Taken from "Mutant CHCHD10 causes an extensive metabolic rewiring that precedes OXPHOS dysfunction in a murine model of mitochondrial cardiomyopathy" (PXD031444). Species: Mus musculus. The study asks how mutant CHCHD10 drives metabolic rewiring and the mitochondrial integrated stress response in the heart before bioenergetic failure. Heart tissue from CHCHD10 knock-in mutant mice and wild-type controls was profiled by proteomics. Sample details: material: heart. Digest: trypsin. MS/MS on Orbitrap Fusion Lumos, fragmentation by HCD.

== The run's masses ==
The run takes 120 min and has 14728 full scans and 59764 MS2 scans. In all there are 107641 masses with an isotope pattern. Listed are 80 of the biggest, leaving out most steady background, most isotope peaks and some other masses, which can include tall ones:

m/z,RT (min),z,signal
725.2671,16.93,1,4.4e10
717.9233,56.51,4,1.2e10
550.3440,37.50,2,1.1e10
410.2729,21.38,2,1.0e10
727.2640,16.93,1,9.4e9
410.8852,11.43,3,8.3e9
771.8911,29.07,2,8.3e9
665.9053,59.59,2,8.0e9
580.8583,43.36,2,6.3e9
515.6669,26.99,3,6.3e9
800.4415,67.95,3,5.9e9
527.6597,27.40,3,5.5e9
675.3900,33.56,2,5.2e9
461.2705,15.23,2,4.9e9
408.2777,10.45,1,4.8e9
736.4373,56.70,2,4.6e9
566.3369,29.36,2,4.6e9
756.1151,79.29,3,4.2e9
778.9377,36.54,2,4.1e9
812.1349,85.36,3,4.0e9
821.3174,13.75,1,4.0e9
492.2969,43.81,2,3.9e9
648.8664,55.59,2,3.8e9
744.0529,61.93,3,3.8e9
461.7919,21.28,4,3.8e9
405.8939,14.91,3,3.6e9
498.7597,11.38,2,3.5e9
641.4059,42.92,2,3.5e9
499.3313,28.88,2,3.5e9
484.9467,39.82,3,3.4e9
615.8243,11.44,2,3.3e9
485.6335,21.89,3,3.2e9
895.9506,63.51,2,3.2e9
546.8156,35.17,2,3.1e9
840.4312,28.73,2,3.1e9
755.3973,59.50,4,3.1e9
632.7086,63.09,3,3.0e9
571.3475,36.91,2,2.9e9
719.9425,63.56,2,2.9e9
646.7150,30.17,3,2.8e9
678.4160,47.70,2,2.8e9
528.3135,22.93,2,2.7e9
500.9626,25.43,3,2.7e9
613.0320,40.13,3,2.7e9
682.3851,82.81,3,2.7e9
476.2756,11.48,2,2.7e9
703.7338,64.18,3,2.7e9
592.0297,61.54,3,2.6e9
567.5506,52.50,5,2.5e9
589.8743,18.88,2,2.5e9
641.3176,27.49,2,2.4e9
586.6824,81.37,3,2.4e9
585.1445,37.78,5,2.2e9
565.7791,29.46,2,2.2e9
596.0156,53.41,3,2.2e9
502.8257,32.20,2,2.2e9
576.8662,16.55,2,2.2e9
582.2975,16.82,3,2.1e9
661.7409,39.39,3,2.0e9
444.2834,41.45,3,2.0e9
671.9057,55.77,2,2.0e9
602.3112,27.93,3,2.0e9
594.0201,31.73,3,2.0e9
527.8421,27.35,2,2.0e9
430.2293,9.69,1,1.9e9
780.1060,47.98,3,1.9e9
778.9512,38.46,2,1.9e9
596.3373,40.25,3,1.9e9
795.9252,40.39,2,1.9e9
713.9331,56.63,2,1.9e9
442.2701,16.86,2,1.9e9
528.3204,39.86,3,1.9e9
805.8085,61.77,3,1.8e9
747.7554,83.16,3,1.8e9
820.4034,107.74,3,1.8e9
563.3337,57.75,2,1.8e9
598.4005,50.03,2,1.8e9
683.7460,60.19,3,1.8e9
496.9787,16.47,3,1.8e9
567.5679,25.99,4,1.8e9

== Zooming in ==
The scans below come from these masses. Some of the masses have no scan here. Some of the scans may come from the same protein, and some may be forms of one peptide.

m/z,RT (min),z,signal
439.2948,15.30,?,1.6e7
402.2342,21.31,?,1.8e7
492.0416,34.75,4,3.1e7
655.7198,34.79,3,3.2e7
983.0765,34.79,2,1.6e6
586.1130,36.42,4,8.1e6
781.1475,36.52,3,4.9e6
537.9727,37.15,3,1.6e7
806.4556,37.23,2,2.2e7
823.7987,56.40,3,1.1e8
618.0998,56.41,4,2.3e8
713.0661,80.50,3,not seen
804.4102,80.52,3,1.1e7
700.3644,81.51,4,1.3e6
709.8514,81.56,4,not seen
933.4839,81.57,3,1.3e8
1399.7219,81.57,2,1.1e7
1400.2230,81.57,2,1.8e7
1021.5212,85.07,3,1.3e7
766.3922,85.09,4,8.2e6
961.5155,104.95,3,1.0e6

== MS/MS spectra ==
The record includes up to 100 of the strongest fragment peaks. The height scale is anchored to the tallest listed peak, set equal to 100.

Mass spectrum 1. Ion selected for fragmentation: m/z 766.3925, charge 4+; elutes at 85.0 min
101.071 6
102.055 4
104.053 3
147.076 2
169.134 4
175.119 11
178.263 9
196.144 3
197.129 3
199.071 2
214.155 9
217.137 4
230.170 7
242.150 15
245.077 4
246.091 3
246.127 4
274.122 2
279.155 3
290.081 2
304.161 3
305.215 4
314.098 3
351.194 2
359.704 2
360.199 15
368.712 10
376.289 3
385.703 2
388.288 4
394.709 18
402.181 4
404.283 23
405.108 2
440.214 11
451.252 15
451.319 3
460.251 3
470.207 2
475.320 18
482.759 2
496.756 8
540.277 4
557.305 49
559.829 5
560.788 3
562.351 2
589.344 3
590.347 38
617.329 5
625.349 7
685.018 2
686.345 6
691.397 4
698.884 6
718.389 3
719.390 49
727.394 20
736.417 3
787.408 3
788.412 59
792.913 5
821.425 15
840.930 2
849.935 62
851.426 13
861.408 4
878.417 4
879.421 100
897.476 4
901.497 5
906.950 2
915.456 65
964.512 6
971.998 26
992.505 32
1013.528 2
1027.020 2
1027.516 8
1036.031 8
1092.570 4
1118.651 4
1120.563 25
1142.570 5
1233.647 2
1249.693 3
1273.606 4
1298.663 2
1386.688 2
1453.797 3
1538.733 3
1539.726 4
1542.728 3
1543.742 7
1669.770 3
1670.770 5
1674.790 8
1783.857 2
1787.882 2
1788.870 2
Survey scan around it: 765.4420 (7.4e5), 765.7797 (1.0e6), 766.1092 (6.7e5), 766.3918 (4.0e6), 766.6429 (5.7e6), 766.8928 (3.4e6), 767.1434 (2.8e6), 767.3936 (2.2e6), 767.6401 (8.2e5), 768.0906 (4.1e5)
Ion assignments: y1 +R = 175.119; y2 +E = 304.161; y4 +GV = 460.251; y5 +P = 557.305; y5 2+ = 279.155; y6 +E = 686.345; y7 +K(tmtpro) = 1118.651; y7 2+ = 559.829; y8 +M = 1249.693; y8 2+ = 625.349; y9 2+ +F = 698.884; y10 2+ +G = 727.394; y11 2+ +M = 792.913; y12 2+ +G = 821.425; y13 2+ +G = 849.935; y14 2+ +M = 915.456; y15 2+ +I = 971.998; y16 2+ +Q = 1036.031; y17 2+ +I = 1092.570; b1 +(tmtpro)-V = 404.283; b2 +A = 475.320; b3 +D = 590.347; b4 +E = 719.390; b5 +C(cam) = 879.421; b6 +I = 992.505; b7 +Q = 1120.563; b8 +I = 1233.647; y5-NH3 = 540.277; y10-H2O 2+ = 718.389; y13-H2O 2+ = 840.930; y14-NH3 2+ = 906.950; y16-H2O 2+ = 1027.020; y16-NH3 2+ = 1027.516; b5-H2O = 861.408; a1 = 376.289; a3 = 562.351; a4 = 691.397; a5 = 851.426; a6 = 964.512; int IQ-CO = 214.155; int IQ = 242.150; int DE = 245.077; int MGG = 246.091; int C(cam)I-CO = 246.127; int C(cam)I = 274.122; int EC(cam) = 290.081; int C(cam)IQ = 402.181; int DEC(cam) = 405.108; immonium Q = 101.071; immonium E = 102.055; immonium M = 104.053; tag ion = 305.215
Hits: {"(tmtpro)-VADEC(cam)IQIMGGMGFMK(tmtpro)EPGVER": "99%"}
Protein: Very long-chain specific acyl-CoA dehydrogenase, mitochondrial (Acadvl, P50544)

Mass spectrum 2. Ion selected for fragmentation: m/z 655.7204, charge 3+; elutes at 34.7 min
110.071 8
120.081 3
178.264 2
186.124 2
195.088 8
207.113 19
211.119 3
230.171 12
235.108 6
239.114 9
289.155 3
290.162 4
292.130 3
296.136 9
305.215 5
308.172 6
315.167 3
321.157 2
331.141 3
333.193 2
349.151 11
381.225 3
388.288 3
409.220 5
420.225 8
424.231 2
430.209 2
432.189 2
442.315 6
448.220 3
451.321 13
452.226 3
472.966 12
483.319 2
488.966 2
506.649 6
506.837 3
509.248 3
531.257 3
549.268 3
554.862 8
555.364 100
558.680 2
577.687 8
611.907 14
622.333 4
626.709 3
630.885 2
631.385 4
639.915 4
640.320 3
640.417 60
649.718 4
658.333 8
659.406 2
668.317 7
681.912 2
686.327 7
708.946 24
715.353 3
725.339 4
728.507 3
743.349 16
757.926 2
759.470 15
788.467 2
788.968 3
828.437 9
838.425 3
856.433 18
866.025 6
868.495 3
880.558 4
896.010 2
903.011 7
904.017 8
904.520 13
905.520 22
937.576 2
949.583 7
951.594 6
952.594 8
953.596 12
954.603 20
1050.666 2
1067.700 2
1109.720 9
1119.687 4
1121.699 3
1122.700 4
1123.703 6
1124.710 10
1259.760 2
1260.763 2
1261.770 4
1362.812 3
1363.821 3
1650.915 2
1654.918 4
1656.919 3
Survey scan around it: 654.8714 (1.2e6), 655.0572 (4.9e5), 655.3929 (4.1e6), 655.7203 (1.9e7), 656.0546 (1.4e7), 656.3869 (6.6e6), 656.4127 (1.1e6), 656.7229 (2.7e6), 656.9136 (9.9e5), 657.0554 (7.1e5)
Ion assignments: y1 +K(tmtpro) = 451.321; y2 2+ +K(tmtpro) = 442.315; y3 2+ +E = 506.837; y4 +P = 1109.720; y4 2+ = 555.364; y5 2+ +L = 611.907; y6 2+ +G = 640.417; y7 2+ +H = 708.946; y8 2+ +T = 759.470; y10 3+ +GV = 558.680; y11 2+ +G = 866.025; y11 3+ = 577.687; y12 3+ +F = 626.709; b2 +SF = 235.108; b3 +G = 292.130; b4 +G = 349.151; b5 +V = 448.220; b6 +T = 549.268; b7 +H = 686.327; b8 +G = 743.349; b9 +L = 856.433; b12 2+ +PEK(tmtpro) = 757.926; b4-H2O = 331.141; b5-H2O = 430.209; b6-H2O = 531.257; b7-H2O = 668.317; b8-H2O = 725.339; b9-H2O = 838.425; a2 = 207.113; a4 = 321.157; a5 = 420.225; a7 = 658.333; a8 = 715.353; a9 = 828.437; parent-H2O 3+ = 649.718; int HG = 195.088; int TH-CO = 211.119; int TH = 239.114; int THG = 296.136; int HGL = 308.172; int GGVT = 315.167; int THGL = 409.220; int PEK(tmtpro) = 659.406; immonium H = 110.071; immonium F = 120.081; tag ion = 305.215
Hits: {"SFGGVTHGLPEK(tmtpro)K(tmtpro)": "99%"}
Protein: Very long-chain specific acyl-CoA dehydrogenase, mitochondrial (Acadvl, P50544)

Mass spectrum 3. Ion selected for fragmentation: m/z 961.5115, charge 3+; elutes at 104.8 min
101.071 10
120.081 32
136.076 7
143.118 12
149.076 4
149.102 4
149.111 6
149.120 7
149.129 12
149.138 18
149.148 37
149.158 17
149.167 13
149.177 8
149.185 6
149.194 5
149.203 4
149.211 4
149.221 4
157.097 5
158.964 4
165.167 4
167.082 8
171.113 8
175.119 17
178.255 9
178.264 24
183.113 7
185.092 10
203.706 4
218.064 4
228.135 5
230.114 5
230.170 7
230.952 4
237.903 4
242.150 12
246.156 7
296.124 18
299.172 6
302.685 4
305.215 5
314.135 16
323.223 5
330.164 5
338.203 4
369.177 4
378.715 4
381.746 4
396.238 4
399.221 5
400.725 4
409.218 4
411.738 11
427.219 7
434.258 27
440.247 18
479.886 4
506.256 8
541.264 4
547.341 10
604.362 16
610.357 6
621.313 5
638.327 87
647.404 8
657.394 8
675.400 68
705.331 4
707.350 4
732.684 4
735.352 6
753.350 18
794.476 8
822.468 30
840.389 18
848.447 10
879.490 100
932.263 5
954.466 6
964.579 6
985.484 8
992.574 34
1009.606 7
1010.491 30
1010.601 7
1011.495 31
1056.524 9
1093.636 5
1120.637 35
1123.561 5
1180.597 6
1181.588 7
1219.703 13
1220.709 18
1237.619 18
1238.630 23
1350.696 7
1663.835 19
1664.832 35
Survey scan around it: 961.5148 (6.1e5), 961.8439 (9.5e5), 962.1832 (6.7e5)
Ion assignments: y1 +R = 175.119; y2 +A = 246.156; y3 +Y = 409.218; y5 +TQ = 638.327; y6 +N(deam) = 753.350; y7 +S = 840.389; y9 +GL = 1010.491; y11 +GL = 1180.597; y12 +G = 1237.619; y13 +L = 1350.696; y16 +PSE = 1663.835; b1 +(tmtpro)-E = 434.258; b2 +L = 547.341; b3 +G = 604.362; b4 +A = 675.400; b5 +F = 822.468; b6 +G = 879.490; b7 +L = 992.574; b8 +Q = 1120.637; b9 +V = 1219.703; b4-H2O = 657.394; a4 = 647.404; a5 = 794.476; a7 = 964.579; int LG-CO = 143.118; int PS-CO = 157.097; int PS-H2O = 167.082; int LG = 171.113; int PS = 185.092; int QV = 228.135; int TQ = 230.114; int LQ = 242.150; int PSE-H2O = 296.124; int GLQ = 299.172; int PSE = 314.135; int SEL = 330.164; int PSEL = 427.219; int PSELGG = 541.264; immonium Q = 101.071; immonium F = 120.081; immonium Y = 136.076; tag ion = 305.215; y9 13C = 1011.495; b9 13C = 1220.709; y12 13C = 1238.630; y16 13C = 1664.832
Hits: {"(tmtpro)-ELGAFGLQVPSELGGLGLSN(deam)TQYAR": "99%"}
Protein: Very long-chain specific acyl-CoA dehydrogenase, mitochondrial (Acadvl, P50544)

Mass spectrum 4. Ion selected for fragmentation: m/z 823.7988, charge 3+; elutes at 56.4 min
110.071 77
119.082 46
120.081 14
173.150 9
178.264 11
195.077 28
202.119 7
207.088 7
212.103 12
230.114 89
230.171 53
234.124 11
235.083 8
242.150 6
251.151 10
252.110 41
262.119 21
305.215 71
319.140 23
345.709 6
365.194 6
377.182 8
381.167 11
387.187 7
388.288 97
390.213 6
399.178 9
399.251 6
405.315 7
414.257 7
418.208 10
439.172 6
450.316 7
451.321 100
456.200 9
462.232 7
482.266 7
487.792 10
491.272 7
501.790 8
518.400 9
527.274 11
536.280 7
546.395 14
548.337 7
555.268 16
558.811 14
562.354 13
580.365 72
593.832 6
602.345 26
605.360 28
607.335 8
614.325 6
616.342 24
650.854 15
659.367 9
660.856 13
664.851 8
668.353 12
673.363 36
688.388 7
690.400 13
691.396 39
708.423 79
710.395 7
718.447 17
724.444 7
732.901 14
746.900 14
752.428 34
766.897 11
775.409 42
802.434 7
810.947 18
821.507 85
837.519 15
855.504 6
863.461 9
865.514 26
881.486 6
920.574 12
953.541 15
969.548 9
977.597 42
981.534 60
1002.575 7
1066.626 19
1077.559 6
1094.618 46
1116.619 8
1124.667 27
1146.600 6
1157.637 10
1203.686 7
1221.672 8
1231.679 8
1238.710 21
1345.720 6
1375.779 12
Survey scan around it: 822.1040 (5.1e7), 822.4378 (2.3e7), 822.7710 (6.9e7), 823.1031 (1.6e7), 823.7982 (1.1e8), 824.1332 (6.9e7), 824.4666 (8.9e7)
Ion assignments: y1 +K(tmtpro) = 451.321; y2 +E = 580.365; y3 +Q = 708.423; y4 +I = 821.507; y5 +V = 920.574; y6 +G = 977.597; y7 +F = 1124.667; y8 +N = 1238.710; y9 +H = 1375.779; y9 2+ = 688.388; b2 +TQ = 230.114; b3 +F = 377.182; b6 +GDK(tmtpro) = 981.534; b6 2+ = 491.272; b7 +I = 1094.618; b8 +H = 1231.679; b8 2+ = 616.342; b9 +N = 1345.720; b9 2+ = 673.363; b10 2+ +F = 746.900; b11 2+ +G = 775.409; b13 2+ +VI = 881.486; y2-H2O = 562.354; y3-NH3 = 691.396; y3-H2O 2+ = 345.709; y8-NH3 = 1221.672; b2-H2O = 212.103; b6-H2O 2+ = 482.266; b8-H2O 2+ = 607.335; b9-NH3 2+ = 664.851; b11-NH3 2+ = 766.897; a2 = 202.119; a6 = 953.541; a7 = 1066.626; a8 = 1203.686; int NF-CO = 234.124; int IQ = 242.150; int IH = 251.151; int HN = 252.110; int NF = 262.119; int NFG = 319.140; int IHN = 365.194; int HNF = 399.178; int NFGV = 418.208; int HNFG = 456.200; int K(tmtpro)I-CO = 518.400; int K(tmtpro)I = 546.395; int DK(tmtpro) = 548.337; int GDK(tmtpro) = 605.360; int GDK(tmtpro)I = 718.447; int FGDK(tmtpro) = 752.428; immonium H = 110.071; immonium F = 120.081; tag ion = 305.215
Hits: {"TQFGDK(tmtpro)IHNFGVIQEK(tmtpro)": "99%"}
Protein: Very long-chain specific acyl-CoA dehydrogenase, mitochondrial (Acadvl, P50544)

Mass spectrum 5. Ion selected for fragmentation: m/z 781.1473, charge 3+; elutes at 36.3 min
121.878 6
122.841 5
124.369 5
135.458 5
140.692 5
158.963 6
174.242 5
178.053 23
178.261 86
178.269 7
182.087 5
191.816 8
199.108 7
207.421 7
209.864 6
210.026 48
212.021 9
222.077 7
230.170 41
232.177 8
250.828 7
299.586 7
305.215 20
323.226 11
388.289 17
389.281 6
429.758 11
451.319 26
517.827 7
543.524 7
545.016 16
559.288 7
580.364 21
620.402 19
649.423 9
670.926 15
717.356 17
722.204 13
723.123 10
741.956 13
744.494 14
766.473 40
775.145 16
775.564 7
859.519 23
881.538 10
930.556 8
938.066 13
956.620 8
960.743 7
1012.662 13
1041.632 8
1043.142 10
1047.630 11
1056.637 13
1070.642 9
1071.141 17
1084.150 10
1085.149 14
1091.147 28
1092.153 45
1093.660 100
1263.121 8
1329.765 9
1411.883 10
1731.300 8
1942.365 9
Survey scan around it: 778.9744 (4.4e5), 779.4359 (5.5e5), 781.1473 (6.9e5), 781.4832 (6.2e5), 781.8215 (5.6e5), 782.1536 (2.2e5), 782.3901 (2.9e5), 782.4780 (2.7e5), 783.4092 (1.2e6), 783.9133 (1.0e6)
Ion assignments: y1 +K(tmtpro) = 451.319; y2 +E = 580.364; y3 +K(tmtpro) = 1012.662; y6 2+ +GAV = 620.402; y7 2+ +T = 670.926; y8 +A = 1411.883; y9 2+ +A = 741.956; b2 +TP = 199.108; b4 +IK(tmtpro) = 744.494; b5 +D = 859.519; b6 +A = 930.556; b11 = 1329.765; b12 2+ +K(tmtpro) = 881.538; parent-H2O 3+ = 775.145; tag ion = 305.215
Hits: {"TPIK(tmtpro)DAATGAVK(tmtpro)EK(tmtpro)": "99%"}
Protein: Very long-chain specific acyl-CoA dehydrogenase, mitochondrial (Acadvl, P50544)

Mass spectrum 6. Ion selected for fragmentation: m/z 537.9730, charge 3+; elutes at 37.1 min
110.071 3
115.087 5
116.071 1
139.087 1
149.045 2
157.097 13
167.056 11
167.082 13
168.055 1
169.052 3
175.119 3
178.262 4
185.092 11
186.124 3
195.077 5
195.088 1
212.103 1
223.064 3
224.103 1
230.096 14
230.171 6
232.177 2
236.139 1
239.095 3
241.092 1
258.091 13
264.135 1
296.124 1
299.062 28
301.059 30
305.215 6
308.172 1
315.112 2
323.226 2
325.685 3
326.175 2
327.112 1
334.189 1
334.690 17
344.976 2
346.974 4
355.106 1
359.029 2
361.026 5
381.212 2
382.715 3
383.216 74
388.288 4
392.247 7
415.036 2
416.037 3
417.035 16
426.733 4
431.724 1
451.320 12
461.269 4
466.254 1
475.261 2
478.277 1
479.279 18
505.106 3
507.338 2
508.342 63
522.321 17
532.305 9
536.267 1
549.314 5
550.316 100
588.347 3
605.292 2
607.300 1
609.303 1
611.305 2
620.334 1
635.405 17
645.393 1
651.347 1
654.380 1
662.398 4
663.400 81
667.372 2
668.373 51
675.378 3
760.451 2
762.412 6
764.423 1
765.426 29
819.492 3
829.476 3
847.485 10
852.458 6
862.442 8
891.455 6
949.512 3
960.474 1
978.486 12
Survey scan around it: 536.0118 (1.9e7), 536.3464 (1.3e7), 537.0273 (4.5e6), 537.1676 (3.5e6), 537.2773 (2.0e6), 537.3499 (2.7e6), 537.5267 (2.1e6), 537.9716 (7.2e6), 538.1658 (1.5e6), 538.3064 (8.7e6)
Ion assignments: y1 +K(tmtpro) = 451.320; y2 +G = 508.342; y3 +C(cam) = 668.373; y3 2+ = 334.690; y4 +P = 765.426; y4 2+ = 383.216; y5 +S = 852.458; y5 2+ = 426.733; y6 +P = 949.512; y6 2+ = 475.261; b1 +(tmtpro)-S = 392.247; b2 +S = 479.279; b3 +A = 550.316; b4 +I = 663.400; b5 +P = 760.451; b6 +S = 847.485; y3-NH3 = 651.347; y3-NH3 2+ = 326.175; y6-H2O 2+ = 466.254; b2-H2O = 461.269; b4-H2O = 645.393; b6-H2O = 829.476; a3 = 522.321; a4 = 635.405; a6 = 819.492; int PS-CO = 157.097; int PS-H2O = 167.082; int PS = 185.092; int PC(cam)-CO = 230.096; int PC(cam) = 258.091; int PC(cam)G = 315.112; tag ion = 305.215
Hits: {"(tmtpro)-SSAIPSPC(cam)GK(tmtpro)": "99%"}
Protein: Very long-chain specific acyl-CoA dehydrogenase, mitochondrial (Acadvl, P50544)

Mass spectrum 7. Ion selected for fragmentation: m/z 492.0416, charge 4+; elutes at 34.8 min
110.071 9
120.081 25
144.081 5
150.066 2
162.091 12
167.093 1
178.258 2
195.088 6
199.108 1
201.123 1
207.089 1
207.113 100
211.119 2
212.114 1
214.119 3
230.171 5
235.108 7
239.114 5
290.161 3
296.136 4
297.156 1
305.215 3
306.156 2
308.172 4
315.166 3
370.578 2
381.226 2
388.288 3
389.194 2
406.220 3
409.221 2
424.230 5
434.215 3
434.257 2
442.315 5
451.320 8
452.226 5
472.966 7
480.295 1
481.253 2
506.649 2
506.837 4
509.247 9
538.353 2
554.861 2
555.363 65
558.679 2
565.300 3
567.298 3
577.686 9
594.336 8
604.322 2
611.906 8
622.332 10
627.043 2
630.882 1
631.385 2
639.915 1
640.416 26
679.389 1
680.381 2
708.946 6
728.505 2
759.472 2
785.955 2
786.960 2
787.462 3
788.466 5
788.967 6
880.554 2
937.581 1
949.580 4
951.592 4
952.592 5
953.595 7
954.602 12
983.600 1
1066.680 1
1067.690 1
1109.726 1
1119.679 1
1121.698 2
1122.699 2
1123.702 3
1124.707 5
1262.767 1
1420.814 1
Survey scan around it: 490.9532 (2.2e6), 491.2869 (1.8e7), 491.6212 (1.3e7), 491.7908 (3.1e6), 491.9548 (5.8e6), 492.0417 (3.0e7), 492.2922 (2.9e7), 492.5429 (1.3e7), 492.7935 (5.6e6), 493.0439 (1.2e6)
Same neutral mass as scan 2, at another charge and at about the same time. Recurring here: scan 2's y4, y4 2+, y5 2+, y6 2+, y7 2+, y8 2+, y10 3+ and y11 3+.
Ion assignments: y1 +K(tmtpro) = 451.320; y2 2+ +K(tmtpro) = 442.315; y3 2+ +E = 506.837; y4 +P = 1109.726; y4 2+ = 555.363; y4 3+ = 370.578; y5 2+ +L = 611.906; y6 2+ +G = 640.416; y7 2+ +H = 708.946; y7 3+ = 472.966; y8 2+ +T = 759.472; y8 3+ = 506.649; y10 3+ +GV = 558.679; y11 3+ +G = 577.686; b2 +SF = 235.108; a2 = 207.113; int HG-CO = 167.093; int HG = 195.088; int VT = 201.123; int TH-CO = 211.119; int GGV = 214.119; int TH = 239.114; int THG = 296.136; int HGL = 308.172; int GGVT = 315.166; int THGL = 409.221; immonium H = 110.071; immonium F = 120.081; tag ion = 305.215
Hits: {"SFGGVTHGLPEK(tmtpro)K(tmtpro)": "99%"}
Protein: Very long-chain specific acyl-CoA dehydrogenase, mitochondrial (Acadvl, P50544)

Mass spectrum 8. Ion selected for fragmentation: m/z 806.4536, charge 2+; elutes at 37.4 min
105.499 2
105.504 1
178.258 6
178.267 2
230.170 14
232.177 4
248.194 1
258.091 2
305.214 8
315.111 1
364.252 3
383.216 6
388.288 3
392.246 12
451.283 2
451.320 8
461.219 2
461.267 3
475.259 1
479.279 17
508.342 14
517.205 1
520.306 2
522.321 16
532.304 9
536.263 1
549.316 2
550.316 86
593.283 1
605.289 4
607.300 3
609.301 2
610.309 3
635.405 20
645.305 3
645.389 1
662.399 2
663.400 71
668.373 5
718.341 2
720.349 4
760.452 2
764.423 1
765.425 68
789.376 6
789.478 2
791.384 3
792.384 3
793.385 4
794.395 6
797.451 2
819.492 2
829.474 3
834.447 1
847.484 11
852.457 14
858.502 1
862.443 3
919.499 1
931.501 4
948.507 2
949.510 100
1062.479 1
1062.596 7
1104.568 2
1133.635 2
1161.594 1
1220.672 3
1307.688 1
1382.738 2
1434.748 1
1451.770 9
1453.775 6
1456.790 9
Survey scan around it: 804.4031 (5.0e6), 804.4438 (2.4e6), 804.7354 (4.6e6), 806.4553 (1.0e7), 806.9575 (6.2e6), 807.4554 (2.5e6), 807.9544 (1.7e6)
The same neutral mass as scan 6, at another charge and at about the same time. The peaks in common include that scan's b6, y1, y2, y3, y4, y5, y6 and y6 2+.
Ion assignments: y1 +K(tmtpro) = 451.320; y2 +G = 508.342; y3 +C(cam) = 668.373; y4 +P = 765.425; y5 +S = 852.457; y6 +P = 949.510; y6 2+ = 475.259; y7 +I = 1062.596; y8 +A = 1133.635; y9 +S = 1220.672; b1 +(tmtpro)-S = 392.246; b2 +S = 479.279; b3 +A = 550.316; b4 +I = 663.400; b5 +P = 760.452; b6 +S = 847.484; b8 +PC(cam) = 1104.568; b9 +G = 1161.594; y5-H2O = 834.447; y6-H2O = 931.501; b2-H2O = 461.267; b3-H2O = 532.304; b4-H2O = 645.389; b6-H2O = 829.474; a1 = 364.252; a2 = 451.283; a3 = 522.321; a4 = 635.405; a6 = 819.492; parent-H2O 2+ = 797.451; int PC(cam) = 258.091; int PC(cam)G = 315.111; tag ion = 305.214
Hits: {"(tmtpro)-SSAIPSPC(cam)GK(tmtpro)": "99%"}
Protein: Very long-chain specific acyl-CoA dehydrogenase, mitochondrial (Acadvl, P50544)

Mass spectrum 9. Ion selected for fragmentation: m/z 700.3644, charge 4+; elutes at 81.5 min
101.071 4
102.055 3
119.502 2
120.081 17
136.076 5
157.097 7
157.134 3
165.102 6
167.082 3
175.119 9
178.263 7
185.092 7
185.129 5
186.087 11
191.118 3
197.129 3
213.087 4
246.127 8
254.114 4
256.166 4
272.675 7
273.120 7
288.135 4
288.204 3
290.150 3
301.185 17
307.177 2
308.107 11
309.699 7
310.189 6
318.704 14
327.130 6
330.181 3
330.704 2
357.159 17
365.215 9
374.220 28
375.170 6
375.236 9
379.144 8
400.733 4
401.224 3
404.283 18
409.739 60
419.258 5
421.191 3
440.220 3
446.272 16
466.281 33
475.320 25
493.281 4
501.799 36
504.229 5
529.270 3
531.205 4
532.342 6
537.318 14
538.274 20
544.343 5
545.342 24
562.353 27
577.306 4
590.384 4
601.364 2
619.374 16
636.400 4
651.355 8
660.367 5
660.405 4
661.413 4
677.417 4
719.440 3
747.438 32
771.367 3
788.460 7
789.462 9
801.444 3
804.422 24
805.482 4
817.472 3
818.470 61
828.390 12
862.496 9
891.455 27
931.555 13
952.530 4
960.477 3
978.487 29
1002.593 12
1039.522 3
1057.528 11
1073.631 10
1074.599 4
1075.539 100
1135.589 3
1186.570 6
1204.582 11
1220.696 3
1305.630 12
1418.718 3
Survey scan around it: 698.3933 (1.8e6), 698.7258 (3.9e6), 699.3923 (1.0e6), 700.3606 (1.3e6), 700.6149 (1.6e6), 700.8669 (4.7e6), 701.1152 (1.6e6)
Ion assignments: y1 +R = 175.119; y2 +I = 288.204; y3 +S = 375.236; y4 +A = 446.272; y5 +V = 545.342; y6 +D = 660.367; y8 +GS = 804.422; y9 +S = 891.455; y10 +S = 978.487; y11 +P = 1075.539; y11 2+ = 538.274; y12 +E = 1204.582; y13 +T = 1305.630; y14 +L = 1418.718; b1 +(tmtpro)-V = 404.283; b2 +A = 475.320; b3 +S = 562.353; b4 +G = 619.374; b5 +Q = 747.438; b6 +A = 818.470; b7 +L = 931.555; b8 +A = 1002.593; b9 +A = 1073.631; b10 +F = 1220.696; y10-H2O = 960.477; y11-H2O = 1057.528; y11-H2O 2+ = 529.270; y12-H2O = 1186.570; b3-H2O = 544.343; b4-H2O = 601.364; b6-NH3 = 801.444; a5 = 719.440; int PS-CO = 157.097; int AL-CO = 157.134; int PS-H2O = 167.082; int PS = 185.092; int AL = 185.129; int GQ = 186.087; int ALA = 256.166; int SGQ = 273.120; int AAF = 290.150; int FC(cam) = 308.107; int C(cam)LT-H2O = 357.159; int C(cam)LT = 375.170; int AFC(cam) = 379.144; int FC(cam)L = 421.191; int PSSGSD = 531.205; immonium Q = 101.071; immonium E = 102.055; immonium F = 120.081
Hits: {"(tmtpro)-VASGQALAAFC(cam)LTEPSSGSDVASIR": "99%"}
Protein: Very long-chain specific acyl-CoA dehydrogenase, mitochondrial (Acadvl, P50544)

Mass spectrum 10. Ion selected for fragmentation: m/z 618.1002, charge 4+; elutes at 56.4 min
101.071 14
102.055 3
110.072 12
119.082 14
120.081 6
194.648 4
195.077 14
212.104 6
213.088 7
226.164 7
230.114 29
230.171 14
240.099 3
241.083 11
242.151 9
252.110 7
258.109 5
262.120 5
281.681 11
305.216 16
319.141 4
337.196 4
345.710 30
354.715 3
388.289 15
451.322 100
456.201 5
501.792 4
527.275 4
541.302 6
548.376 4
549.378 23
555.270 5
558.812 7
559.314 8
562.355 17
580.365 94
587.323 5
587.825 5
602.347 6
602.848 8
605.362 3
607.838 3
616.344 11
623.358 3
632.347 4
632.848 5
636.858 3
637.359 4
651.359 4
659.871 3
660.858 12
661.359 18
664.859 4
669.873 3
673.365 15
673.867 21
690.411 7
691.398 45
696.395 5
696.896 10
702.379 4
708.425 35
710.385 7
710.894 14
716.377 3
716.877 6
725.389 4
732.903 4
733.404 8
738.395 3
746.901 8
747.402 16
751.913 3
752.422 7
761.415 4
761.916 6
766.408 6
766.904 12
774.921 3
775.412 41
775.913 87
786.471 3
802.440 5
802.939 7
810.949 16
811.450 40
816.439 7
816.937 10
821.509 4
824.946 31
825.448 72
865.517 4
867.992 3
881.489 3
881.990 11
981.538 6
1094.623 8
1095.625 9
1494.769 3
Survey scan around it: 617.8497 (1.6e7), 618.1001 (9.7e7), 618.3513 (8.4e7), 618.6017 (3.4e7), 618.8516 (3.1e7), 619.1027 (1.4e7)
Same neutral mass as scan 4, at another charge and at about the same time. Shared peaks include that scan's b9 2+, b10 2+, b11 2+, b13 2+, y1, y2, y3 and y4.
Ion assignments: y1 +K(tmtpro) = 451.322; y1 2+ = 226.164; y2 +E = 580.365; y3 +Q = 708.425; y3 2+ = 354.715; y4 +I = 821.509; b2 +TQ = 230.114; b6 = 981.538; b7 +I = 1094.623; b8 2+ +H = 616.344; b9 2+ +N = 673.365; b10 2+ +F = 746.901; b11 2+ +G = 775.412; b12 2+ +V = 824.946; b13 2+ +I = 881.489; y2-H2O = 562.355; y2-H2O 2+ = 281.681; y3-H2O = 690.411; y3-NH3 = 691.398; y3-H2O 2+ = 345.710; b2-H2O = 212.104; b2-NH3 = 213.088; b9-NH3 2+ = 664.859; b11-H2O 2+ = 766.408; b11-NH3 2+ = 766.904; b12-NH3 2+ = 816.439; int QE-H2O = 240.099; int IQ = 242.151; int HN = 252.110; int QE = 258.109; int NF = 262.120; int NFG = 319.141; int HNFG = 456.201; int GDK(tmtpro) = 605.362; immonium Q = 101.071; immonium E = 102.055; immonium H = 110.072; immonium F = 120.081; tag ion = 305.216; b9 2+ 13C = 673.867; b12-NH3 2+ 13C = 816.937; b7 13C = 1095.625
Hits: {"TQFGDK(tmtpro)IHNFGVIQEK(tmtpro)": "99%"}
Protein: Very long-chain specific acyl-CoA dehydrogenase, mitochondrial (Acadvl, P50544)

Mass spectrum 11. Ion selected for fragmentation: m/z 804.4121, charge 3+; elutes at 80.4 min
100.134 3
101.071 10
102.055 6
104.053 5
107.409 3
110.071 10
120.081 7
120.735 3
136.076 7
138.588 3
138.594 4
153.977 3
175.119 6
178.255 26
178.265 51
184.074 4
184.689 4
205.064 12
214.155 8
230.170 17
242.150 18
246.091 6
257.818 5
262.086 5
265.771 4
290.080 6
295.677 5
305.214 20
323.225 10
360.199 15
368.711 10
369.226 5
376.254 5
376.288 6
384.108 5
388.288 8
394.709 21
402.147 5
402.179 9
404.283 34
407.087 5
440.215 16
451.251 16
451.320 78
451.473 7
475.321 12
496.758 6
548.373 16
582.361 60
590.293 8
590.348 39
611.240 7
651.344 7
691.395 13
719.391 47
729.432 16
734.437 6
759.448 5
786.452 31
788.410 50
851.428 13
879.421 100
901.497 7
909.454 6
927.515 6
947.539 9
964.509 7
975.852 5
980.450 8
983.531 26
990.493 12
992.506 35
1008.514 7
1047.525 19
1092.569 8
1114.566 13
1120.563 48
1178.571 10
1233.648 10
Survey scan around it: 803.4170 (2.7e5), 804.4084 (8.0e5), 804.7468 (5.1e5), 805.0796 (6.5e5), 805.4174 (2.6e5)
Relative to scan 1, the neutral mass is about 651.33 Da lighter. Recurring here: that scan's b1, b2, b3, b4, b5, b6, b7 and b8.
Ion assignments: y1 +K(tmtpro) = 451.320; y2 +M = 582.361; y3 +F = 729.432; y4 +G = 786.452; y7 +GGM(ox) = 1047.525; y8 +M = 1178.571; b1 +(tmtpro)-V = 404.283; b2 +A = 475.321; b3 +D = 590.348; b4 +E = 719.391; b5 +C(cam) = 879.421; b6 +I = 992.506; b7 +Q = 1120.563; b8 +I = 1233.648; y7-CH4SO = 983.531; y8-CH4SO = 1114.566; a1 = 376.288; a4 = 691.395; a5 = 851.428; a6 = 964.509; a7 = 1092.569; int GM(ox) = 205.064; int IQ-CO = 214.155; int IQ = 242.150; int MGG = 246.091; int GGM(ox) = 262.086; int EC(cam) = 290.080; int C(cam)IQ = 402.179; immonium Q = 101.071; immonium E = 102.055; immonium M = 104.053; immonium F = 120.081; tag ion = 305.214
Hits: {"(tmtpro)-VADEC(cam)IQIMGGM(ox)GFMK(tmtpro)": "99%"}
Protein: Very long-chain specific acyl-CoA dehydrogenase, mitochondrial (Acadvl, P50544)

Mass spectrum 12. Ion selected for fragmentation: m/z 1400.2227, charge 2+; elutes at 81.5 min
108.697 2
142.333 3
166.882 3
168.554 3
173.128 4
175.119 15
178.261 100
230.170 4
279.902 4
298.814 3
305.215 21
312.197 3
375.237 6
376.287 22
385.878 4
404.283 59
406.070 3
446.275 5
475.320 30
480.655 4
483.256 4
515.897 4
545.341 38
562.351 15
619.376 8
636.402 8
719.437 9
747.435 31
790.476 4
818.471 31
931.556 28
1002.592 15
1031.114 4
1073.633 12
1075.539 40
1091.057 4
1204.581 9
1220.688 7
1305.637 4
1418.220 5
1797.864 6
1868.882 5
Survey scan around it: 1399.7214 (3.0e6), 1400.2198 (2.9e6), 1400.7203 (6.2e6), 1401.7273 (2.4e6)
Ion assignments: y1 +R = 175.119; y3 +SI = 375.237; y4 +A = 446.275; y5 +V = 545.341; y11 = 1075.539; y12 +E = 1204.581; y13 +T = 1305.637; b1 +(tmtpro)-V = 404.283; b2 +A = 475.320; b3 +S = 562.351; b4 +G = 619.376; b5 +Q = 747.435; b6 +A = 818.471; b7 +L = 931.556; b8 +A = 1002.592; b9 +A = 1073.633; b10 +F = 1220.688; a1 = 376.287; a5 = 719.437; a6 = 790.476; tag ion = 305.215
Hits: {"(tmtpro)-VASGQALAAFC(cam)LTEPSSGSDVASIR at M+1": "99%"}
Protein: Very long-chain specific acyl-CoA dehydrogenase, mitochondrial (Acadvl, P50544)

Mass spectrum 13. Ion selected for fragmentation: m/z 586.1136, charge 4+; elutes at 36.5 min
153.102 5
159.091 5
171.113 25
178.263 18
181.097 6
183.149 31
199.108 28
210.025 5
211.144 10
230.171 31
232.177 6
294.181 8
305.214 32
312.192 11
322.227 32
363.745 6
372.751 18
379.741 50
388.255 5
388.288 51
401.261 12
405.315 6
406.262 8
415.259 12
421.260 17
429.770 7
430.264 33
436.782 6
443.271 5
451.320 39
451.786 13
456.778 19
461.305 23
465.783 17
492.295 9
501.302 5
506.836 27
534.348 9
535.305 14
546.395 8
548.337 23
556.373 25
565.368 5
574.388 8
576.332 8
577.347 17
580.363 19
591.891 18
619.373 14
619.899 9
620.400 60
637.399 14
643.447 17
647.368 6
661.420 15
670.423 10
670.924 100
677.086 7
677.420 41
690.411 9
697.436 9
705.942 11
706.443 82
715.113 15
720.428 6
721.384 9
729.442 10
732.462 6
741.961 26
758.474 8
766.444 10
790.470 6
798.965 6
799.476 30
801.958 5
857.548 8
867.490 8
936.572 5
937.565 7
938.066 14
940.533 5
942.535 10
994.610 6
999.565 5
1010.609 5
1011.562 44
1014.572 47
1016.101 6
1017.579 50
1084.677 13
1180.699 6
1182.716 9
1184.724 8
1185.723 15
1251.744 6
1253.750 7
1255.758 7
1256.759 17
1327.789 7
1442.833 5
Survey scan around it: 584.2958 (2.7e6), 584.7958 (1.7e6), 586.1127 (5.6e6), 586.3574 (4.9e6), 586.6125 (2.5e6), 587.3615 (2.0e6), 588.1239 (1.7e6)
The same neutral mass as scan 5, in a different charge state and at about the same time. Recurring here: that scan's b2, y1, y2, y6 2+, y7 2+ and y9 2+.
Ion assignments: y1 +K(tmtpro) = 451.320; y2 +E = 580.363; y3 2+ +K(tmtpro) = 506.836; y4 2+ +V = 556.373; y5 2+ +A = 591.891; y6 2+ +G = 620.400; y7 2+ +T = 670.924; y8 2+ +A = 706.443; y9 2+ +A = 741.961; y10 2+ +D = 799.476; y11 3+ +K(tmtpro) = 677.420; y12 3+ +I = 715.113; b2 +TP = 199.108; b3 +I = 312.192; b4 2+ +K(tmtpro) = 372.751; b5 2+ +D = 430.264; b6 2+ +A = 465.783; b7 2+ +A = 501.302; y8-H2O 2+ = 697.436; y10-H2O 2+ = 790.470; b2-H2O = 181.097; b3-H2O = 294.181; b4-H2O 2+ = 363.745; b5-H2O 2+ = 421.260; b6-H2O 2+ = 456.778; b7-H2O 2+ = 492.295; a2 = 171.113; int PI-CO = 183.149; int PI = 211.144; int IK(tmtpro) = 546.395; int K(tmtpro)D = 548.337; int K(tmtpro)DA = 619.373; int PIK(tmtpro) = 643.447; int IK(tmtpro)D = 661.420; int K(tmtpro)DAA = 690.411; int IK(tmtpro)DA = 732.462; int PIK(tmtpro)D = 758.474; tag ion = 305.214
Hits: {"TPIK(tmtpro)DAATGAVK(tmtpro)EK(tmtpro)": "99%"}
Protein: Very long-chain specific acyl-CoA dehydrogenase, mitochondrial (Acadvl, P50544)

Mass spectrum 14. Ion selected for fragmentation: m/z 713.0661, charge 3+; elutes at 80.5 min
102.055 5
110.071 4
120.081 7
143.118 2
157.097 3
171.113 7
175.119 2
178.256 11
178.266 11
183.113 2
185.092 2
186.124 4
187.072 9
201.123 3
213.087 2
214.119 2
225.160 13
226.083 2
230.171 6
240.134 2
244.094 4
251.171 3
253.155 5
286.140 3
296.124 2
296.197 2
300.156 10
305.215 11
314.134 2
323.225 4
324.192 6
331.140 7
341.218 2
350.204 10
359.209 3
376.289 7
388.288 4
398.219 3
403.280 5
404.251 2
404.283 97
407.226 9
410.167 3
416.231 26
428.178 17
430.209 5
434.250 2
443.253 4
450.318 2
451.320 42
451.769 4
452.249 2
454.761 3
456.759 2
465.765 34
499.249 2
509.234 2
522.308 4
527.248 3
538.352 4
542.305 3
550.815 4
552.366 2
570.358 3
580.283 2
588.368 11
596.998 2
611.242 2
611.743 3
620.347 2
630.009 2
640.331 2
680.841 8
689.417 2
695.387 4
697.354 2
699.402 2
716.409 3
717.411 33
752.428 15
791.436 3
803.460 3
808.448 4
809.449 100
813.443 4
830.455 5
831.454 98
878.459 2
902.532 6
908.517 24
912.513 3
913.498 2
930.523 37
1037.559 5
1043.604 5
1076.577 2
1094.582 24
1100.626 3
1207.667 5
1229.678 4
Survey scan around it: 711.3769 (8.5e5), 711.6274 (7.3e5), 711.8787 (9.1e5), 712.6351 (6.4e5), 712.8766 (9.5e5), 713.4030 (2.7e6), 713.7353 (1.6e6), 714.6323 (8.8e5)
Ion assignments: y1 +K(tmtpro) = 451.320; y4 +D(-h2o)GF = 752.428; y5 +G = 809.449; y6 +V = 908.517; y6 2+ = 454.761; y7 +E = 1037.559; y8 +G = 1094.582; y9 +L = 1207.667; b1 +(tmtpro)-V = 404.283; b3 +PS = 588.368; b4 +E = 717.411; b5 +N = 831.454; b6 +V = 930.523; b7 +L = 1043.604; b8 +G = 1100.626; b9 +E = 1229.678; y5-H2O = 791.436; y8-H2O = 1076.577; b3-H2O = 570.358; b4-H2O = 699.402; b5-H2O = 813.443; b6-H2O = 912.513; b6-NH3 = 913.498; a1 = 376.289; a4 = 689.417; a5 = 803.460; a6 = 902.532; int LG-CO = 143.118; int VG = 157.097; int LG = 171.113; int PS = 185.092; int NV-CO = 186.124; int GE = 187.072; int NV = 214.119; int EN-H2O = 226.083; int EN = 244.094; int GEV = 286.140; int PSE-H2O = 296.124; int LGE = 300.156; int PSE = 314.134; int PSEN = 428.178; int PSENV = 527.248; int PSENVL = 640.331; immonium E = 102.055; immonium F = 120.081; tag ion = 305.215
Hits: {"(tmtpro)-VPSENVLGEVGD(-h2o)GFK(tmtpro)": "85%"}
Protein: Very long-chain specific acyl-CoA dehydrogenase, mitochondrial (Acadvl, P50544)

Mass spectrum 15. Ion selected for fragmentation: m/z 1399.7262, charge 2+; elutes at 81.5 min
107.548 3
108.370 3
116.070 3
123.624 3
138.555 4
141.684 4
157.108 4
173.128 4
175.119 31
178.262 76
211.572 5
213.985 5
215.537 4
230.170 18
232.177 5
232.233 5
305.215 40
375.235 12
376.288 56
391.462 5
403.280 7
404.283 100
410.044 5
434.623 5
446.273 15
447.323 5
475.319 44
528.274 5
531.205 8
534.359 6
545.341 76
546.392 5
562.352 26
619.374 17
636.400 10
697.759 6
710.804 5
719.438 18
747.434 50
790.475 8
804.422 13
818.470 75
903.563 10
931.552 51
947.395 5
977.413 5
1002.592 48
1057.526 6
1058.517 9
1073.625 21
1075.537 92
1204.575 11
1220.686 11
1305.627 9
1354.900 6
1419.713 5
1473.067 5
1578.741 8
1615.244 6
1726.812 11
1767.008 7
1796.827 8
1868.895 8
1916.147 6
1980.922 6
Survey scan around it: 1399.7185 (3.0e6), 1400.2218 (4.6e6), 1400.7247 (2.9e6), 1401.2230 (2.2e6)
Same neutral mass as scan 9, at another charge and at about the same time. Shared peaks include that scan's y1, y3, y4, y5, y8, y11, y12 and y13.
Ion assignments: y1 +R = 175.119; y3 +SI = 375.235; y4 +A = 446.273; y5 +V = 545.341; y8 +GSD = 804.422; y11 +PSS = 1075.537; y12 +E = 1204.575; y13 +T = 1305.627; y15 +C(cam)L = 1578.741; b1 +(tmtpro)-V = 404.283; b2 +A = 475.319; b3 +S = 562.352; b4 +G = 619.374; b5 +Q = 747.434; b6 +A = 818.470; b7 +L = 931.552; b8 +A = 1002.592; b9 +A = 1073.625; b10 +F = 1220.686; y1-H2O = 157.108; y11-H2O = 1057.526; y11-NH3 = 1058.517; a1 = 376.288; a2 = 447.323; a3 = 534.359; a5 = 719.438; a6 = 790.475; a7 = 903.563; int PSSGSD = 531.205; tag ion = 305.215
Hits: {"(tmtpro)-VASGQALAAFC(cam)LTEPSSGSDVASIR": "99%"}
Protein: Very long-chain specific acyl-CoA dehydrogenase, mitochondrial (Acadvl, P50544)

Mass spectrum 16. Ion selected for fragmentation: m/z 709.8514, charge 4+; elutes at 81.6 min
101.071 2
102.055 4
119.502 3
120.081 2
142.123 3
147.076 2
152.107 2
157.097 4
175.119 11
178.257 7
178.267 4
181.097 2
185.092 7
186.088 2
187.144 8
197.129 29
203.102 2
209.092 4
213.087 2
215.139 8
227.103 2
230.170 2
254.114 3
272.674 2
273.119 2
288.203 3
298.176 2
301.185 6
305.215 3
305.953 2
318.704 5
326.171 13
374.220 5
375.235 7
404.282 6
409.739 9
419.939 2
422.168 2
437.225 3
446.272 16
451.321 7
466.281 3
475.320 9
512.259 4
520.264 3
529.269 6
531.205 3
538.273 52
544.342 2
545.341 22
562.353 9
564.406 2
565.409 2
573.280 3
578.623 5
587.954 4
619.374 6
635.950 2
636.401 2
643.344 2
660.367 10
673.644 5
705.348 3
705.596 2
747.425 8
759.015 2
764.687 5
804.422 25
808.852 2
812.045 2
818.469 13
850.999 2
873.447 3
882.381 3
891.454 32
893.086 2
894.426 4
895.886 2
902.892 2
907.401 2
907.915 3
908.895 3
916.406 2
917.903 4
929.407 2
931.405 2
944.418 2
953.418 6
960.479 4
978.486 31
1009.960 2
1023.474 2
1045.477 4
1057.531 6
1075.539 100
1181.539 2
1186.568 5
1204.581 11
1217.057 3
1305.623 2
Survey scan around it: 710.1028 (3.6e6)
Ion assignments: no assignments
Hits: unknown

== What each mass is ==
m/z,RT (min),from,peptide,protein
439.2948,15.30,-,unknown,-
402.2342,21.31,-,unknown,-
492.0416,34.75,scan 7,SFGGVTHGLPEK(tmtpro)K(tmtpro),Acadvl
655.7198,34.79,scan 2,SFGGVTHGLPEK(tmtpro)K(tmtpro),Acadvl
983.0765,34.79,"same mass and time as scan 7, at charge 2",SFGGVTHGLPEK(tmtpro)K(tmtpro),Acadvl
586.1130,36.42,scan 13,TPIK(tmtpro)DAATGAVK(tmtpro)EK(tmtpro),Acadvl
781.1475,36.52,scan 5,TPIK(tmtpro)DAATGAVK(tmtpro)EK(tmtpro),Acadvl
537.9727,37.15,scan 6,(tmtpro)-SSAIPSPC(cam)GK(tmtpro),Acadvl
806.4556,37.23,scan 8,(tmtpro)-SSAIPSPC(cam)GK(tmtpro),Acadvl
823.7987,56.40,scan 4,TQFGDK(tmtpro)IHNFGVIQEK(tmtpro),Acadvl
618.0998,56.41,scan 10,TQFGDK(tmtpro)IHNFGVIQEK(tmtpro),Acadvl
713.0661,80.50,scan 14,(tmtpro)-VPSENVLGEVGD(-h2o)GFK(tmtpro),Acadvl
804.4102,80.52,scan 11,(tmtpro)-VADEC(cam)IQIMGGM(ox)GFMK(tmtpro),Acadvl
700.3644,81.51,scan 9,(tmtpro)-VASGQALAAFC(cam)LTEPSSGSDVASIR,Acadvl
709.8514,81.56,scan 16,unknown,-
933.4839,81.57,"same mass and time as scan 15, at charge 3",(tmtpro)-VASGQALAAFC(cam)LTEPSSGSDVASIR,Acadvl
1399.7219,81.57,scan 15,(tmtpro)-VASGQALAAFC(cam)LTEPSSGSDVASIR,Acadvl
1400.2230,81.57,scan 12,(tmtpro)-VASGQALAAFC(cam)LTEPSSGSDVASIR at M+1,Acadvl
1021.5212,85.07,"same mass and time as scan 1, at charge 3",(tmtpro)-VADEC(cam)IQIMGGMGFMK(tmtpro)EPGVER,Acadvl
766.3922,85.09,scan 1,(tmtpro)-VADEC(cam)IQIMGGMGFMK(tmtpro)EPGVER,Acadvl
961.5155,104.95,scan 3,(tmtpro)-ELGAFGLQVPSELGGLGLSN(deam)TQYAR,Acadvl

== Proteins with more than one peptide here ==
- Scans 1, 2, 3, 4, 5, 6, 7, 8, 9, 10, 11, 12, 13, 14 and 15: 9 peptides of Very long-chain specific acyl-CoA dehydrogenase, mitochondrial (Acadvl, P50544). These scans cover residues 139-163, 206-240, 266-279, 288-300, 318-332, 368-383 and 430-451 of its 656 residues.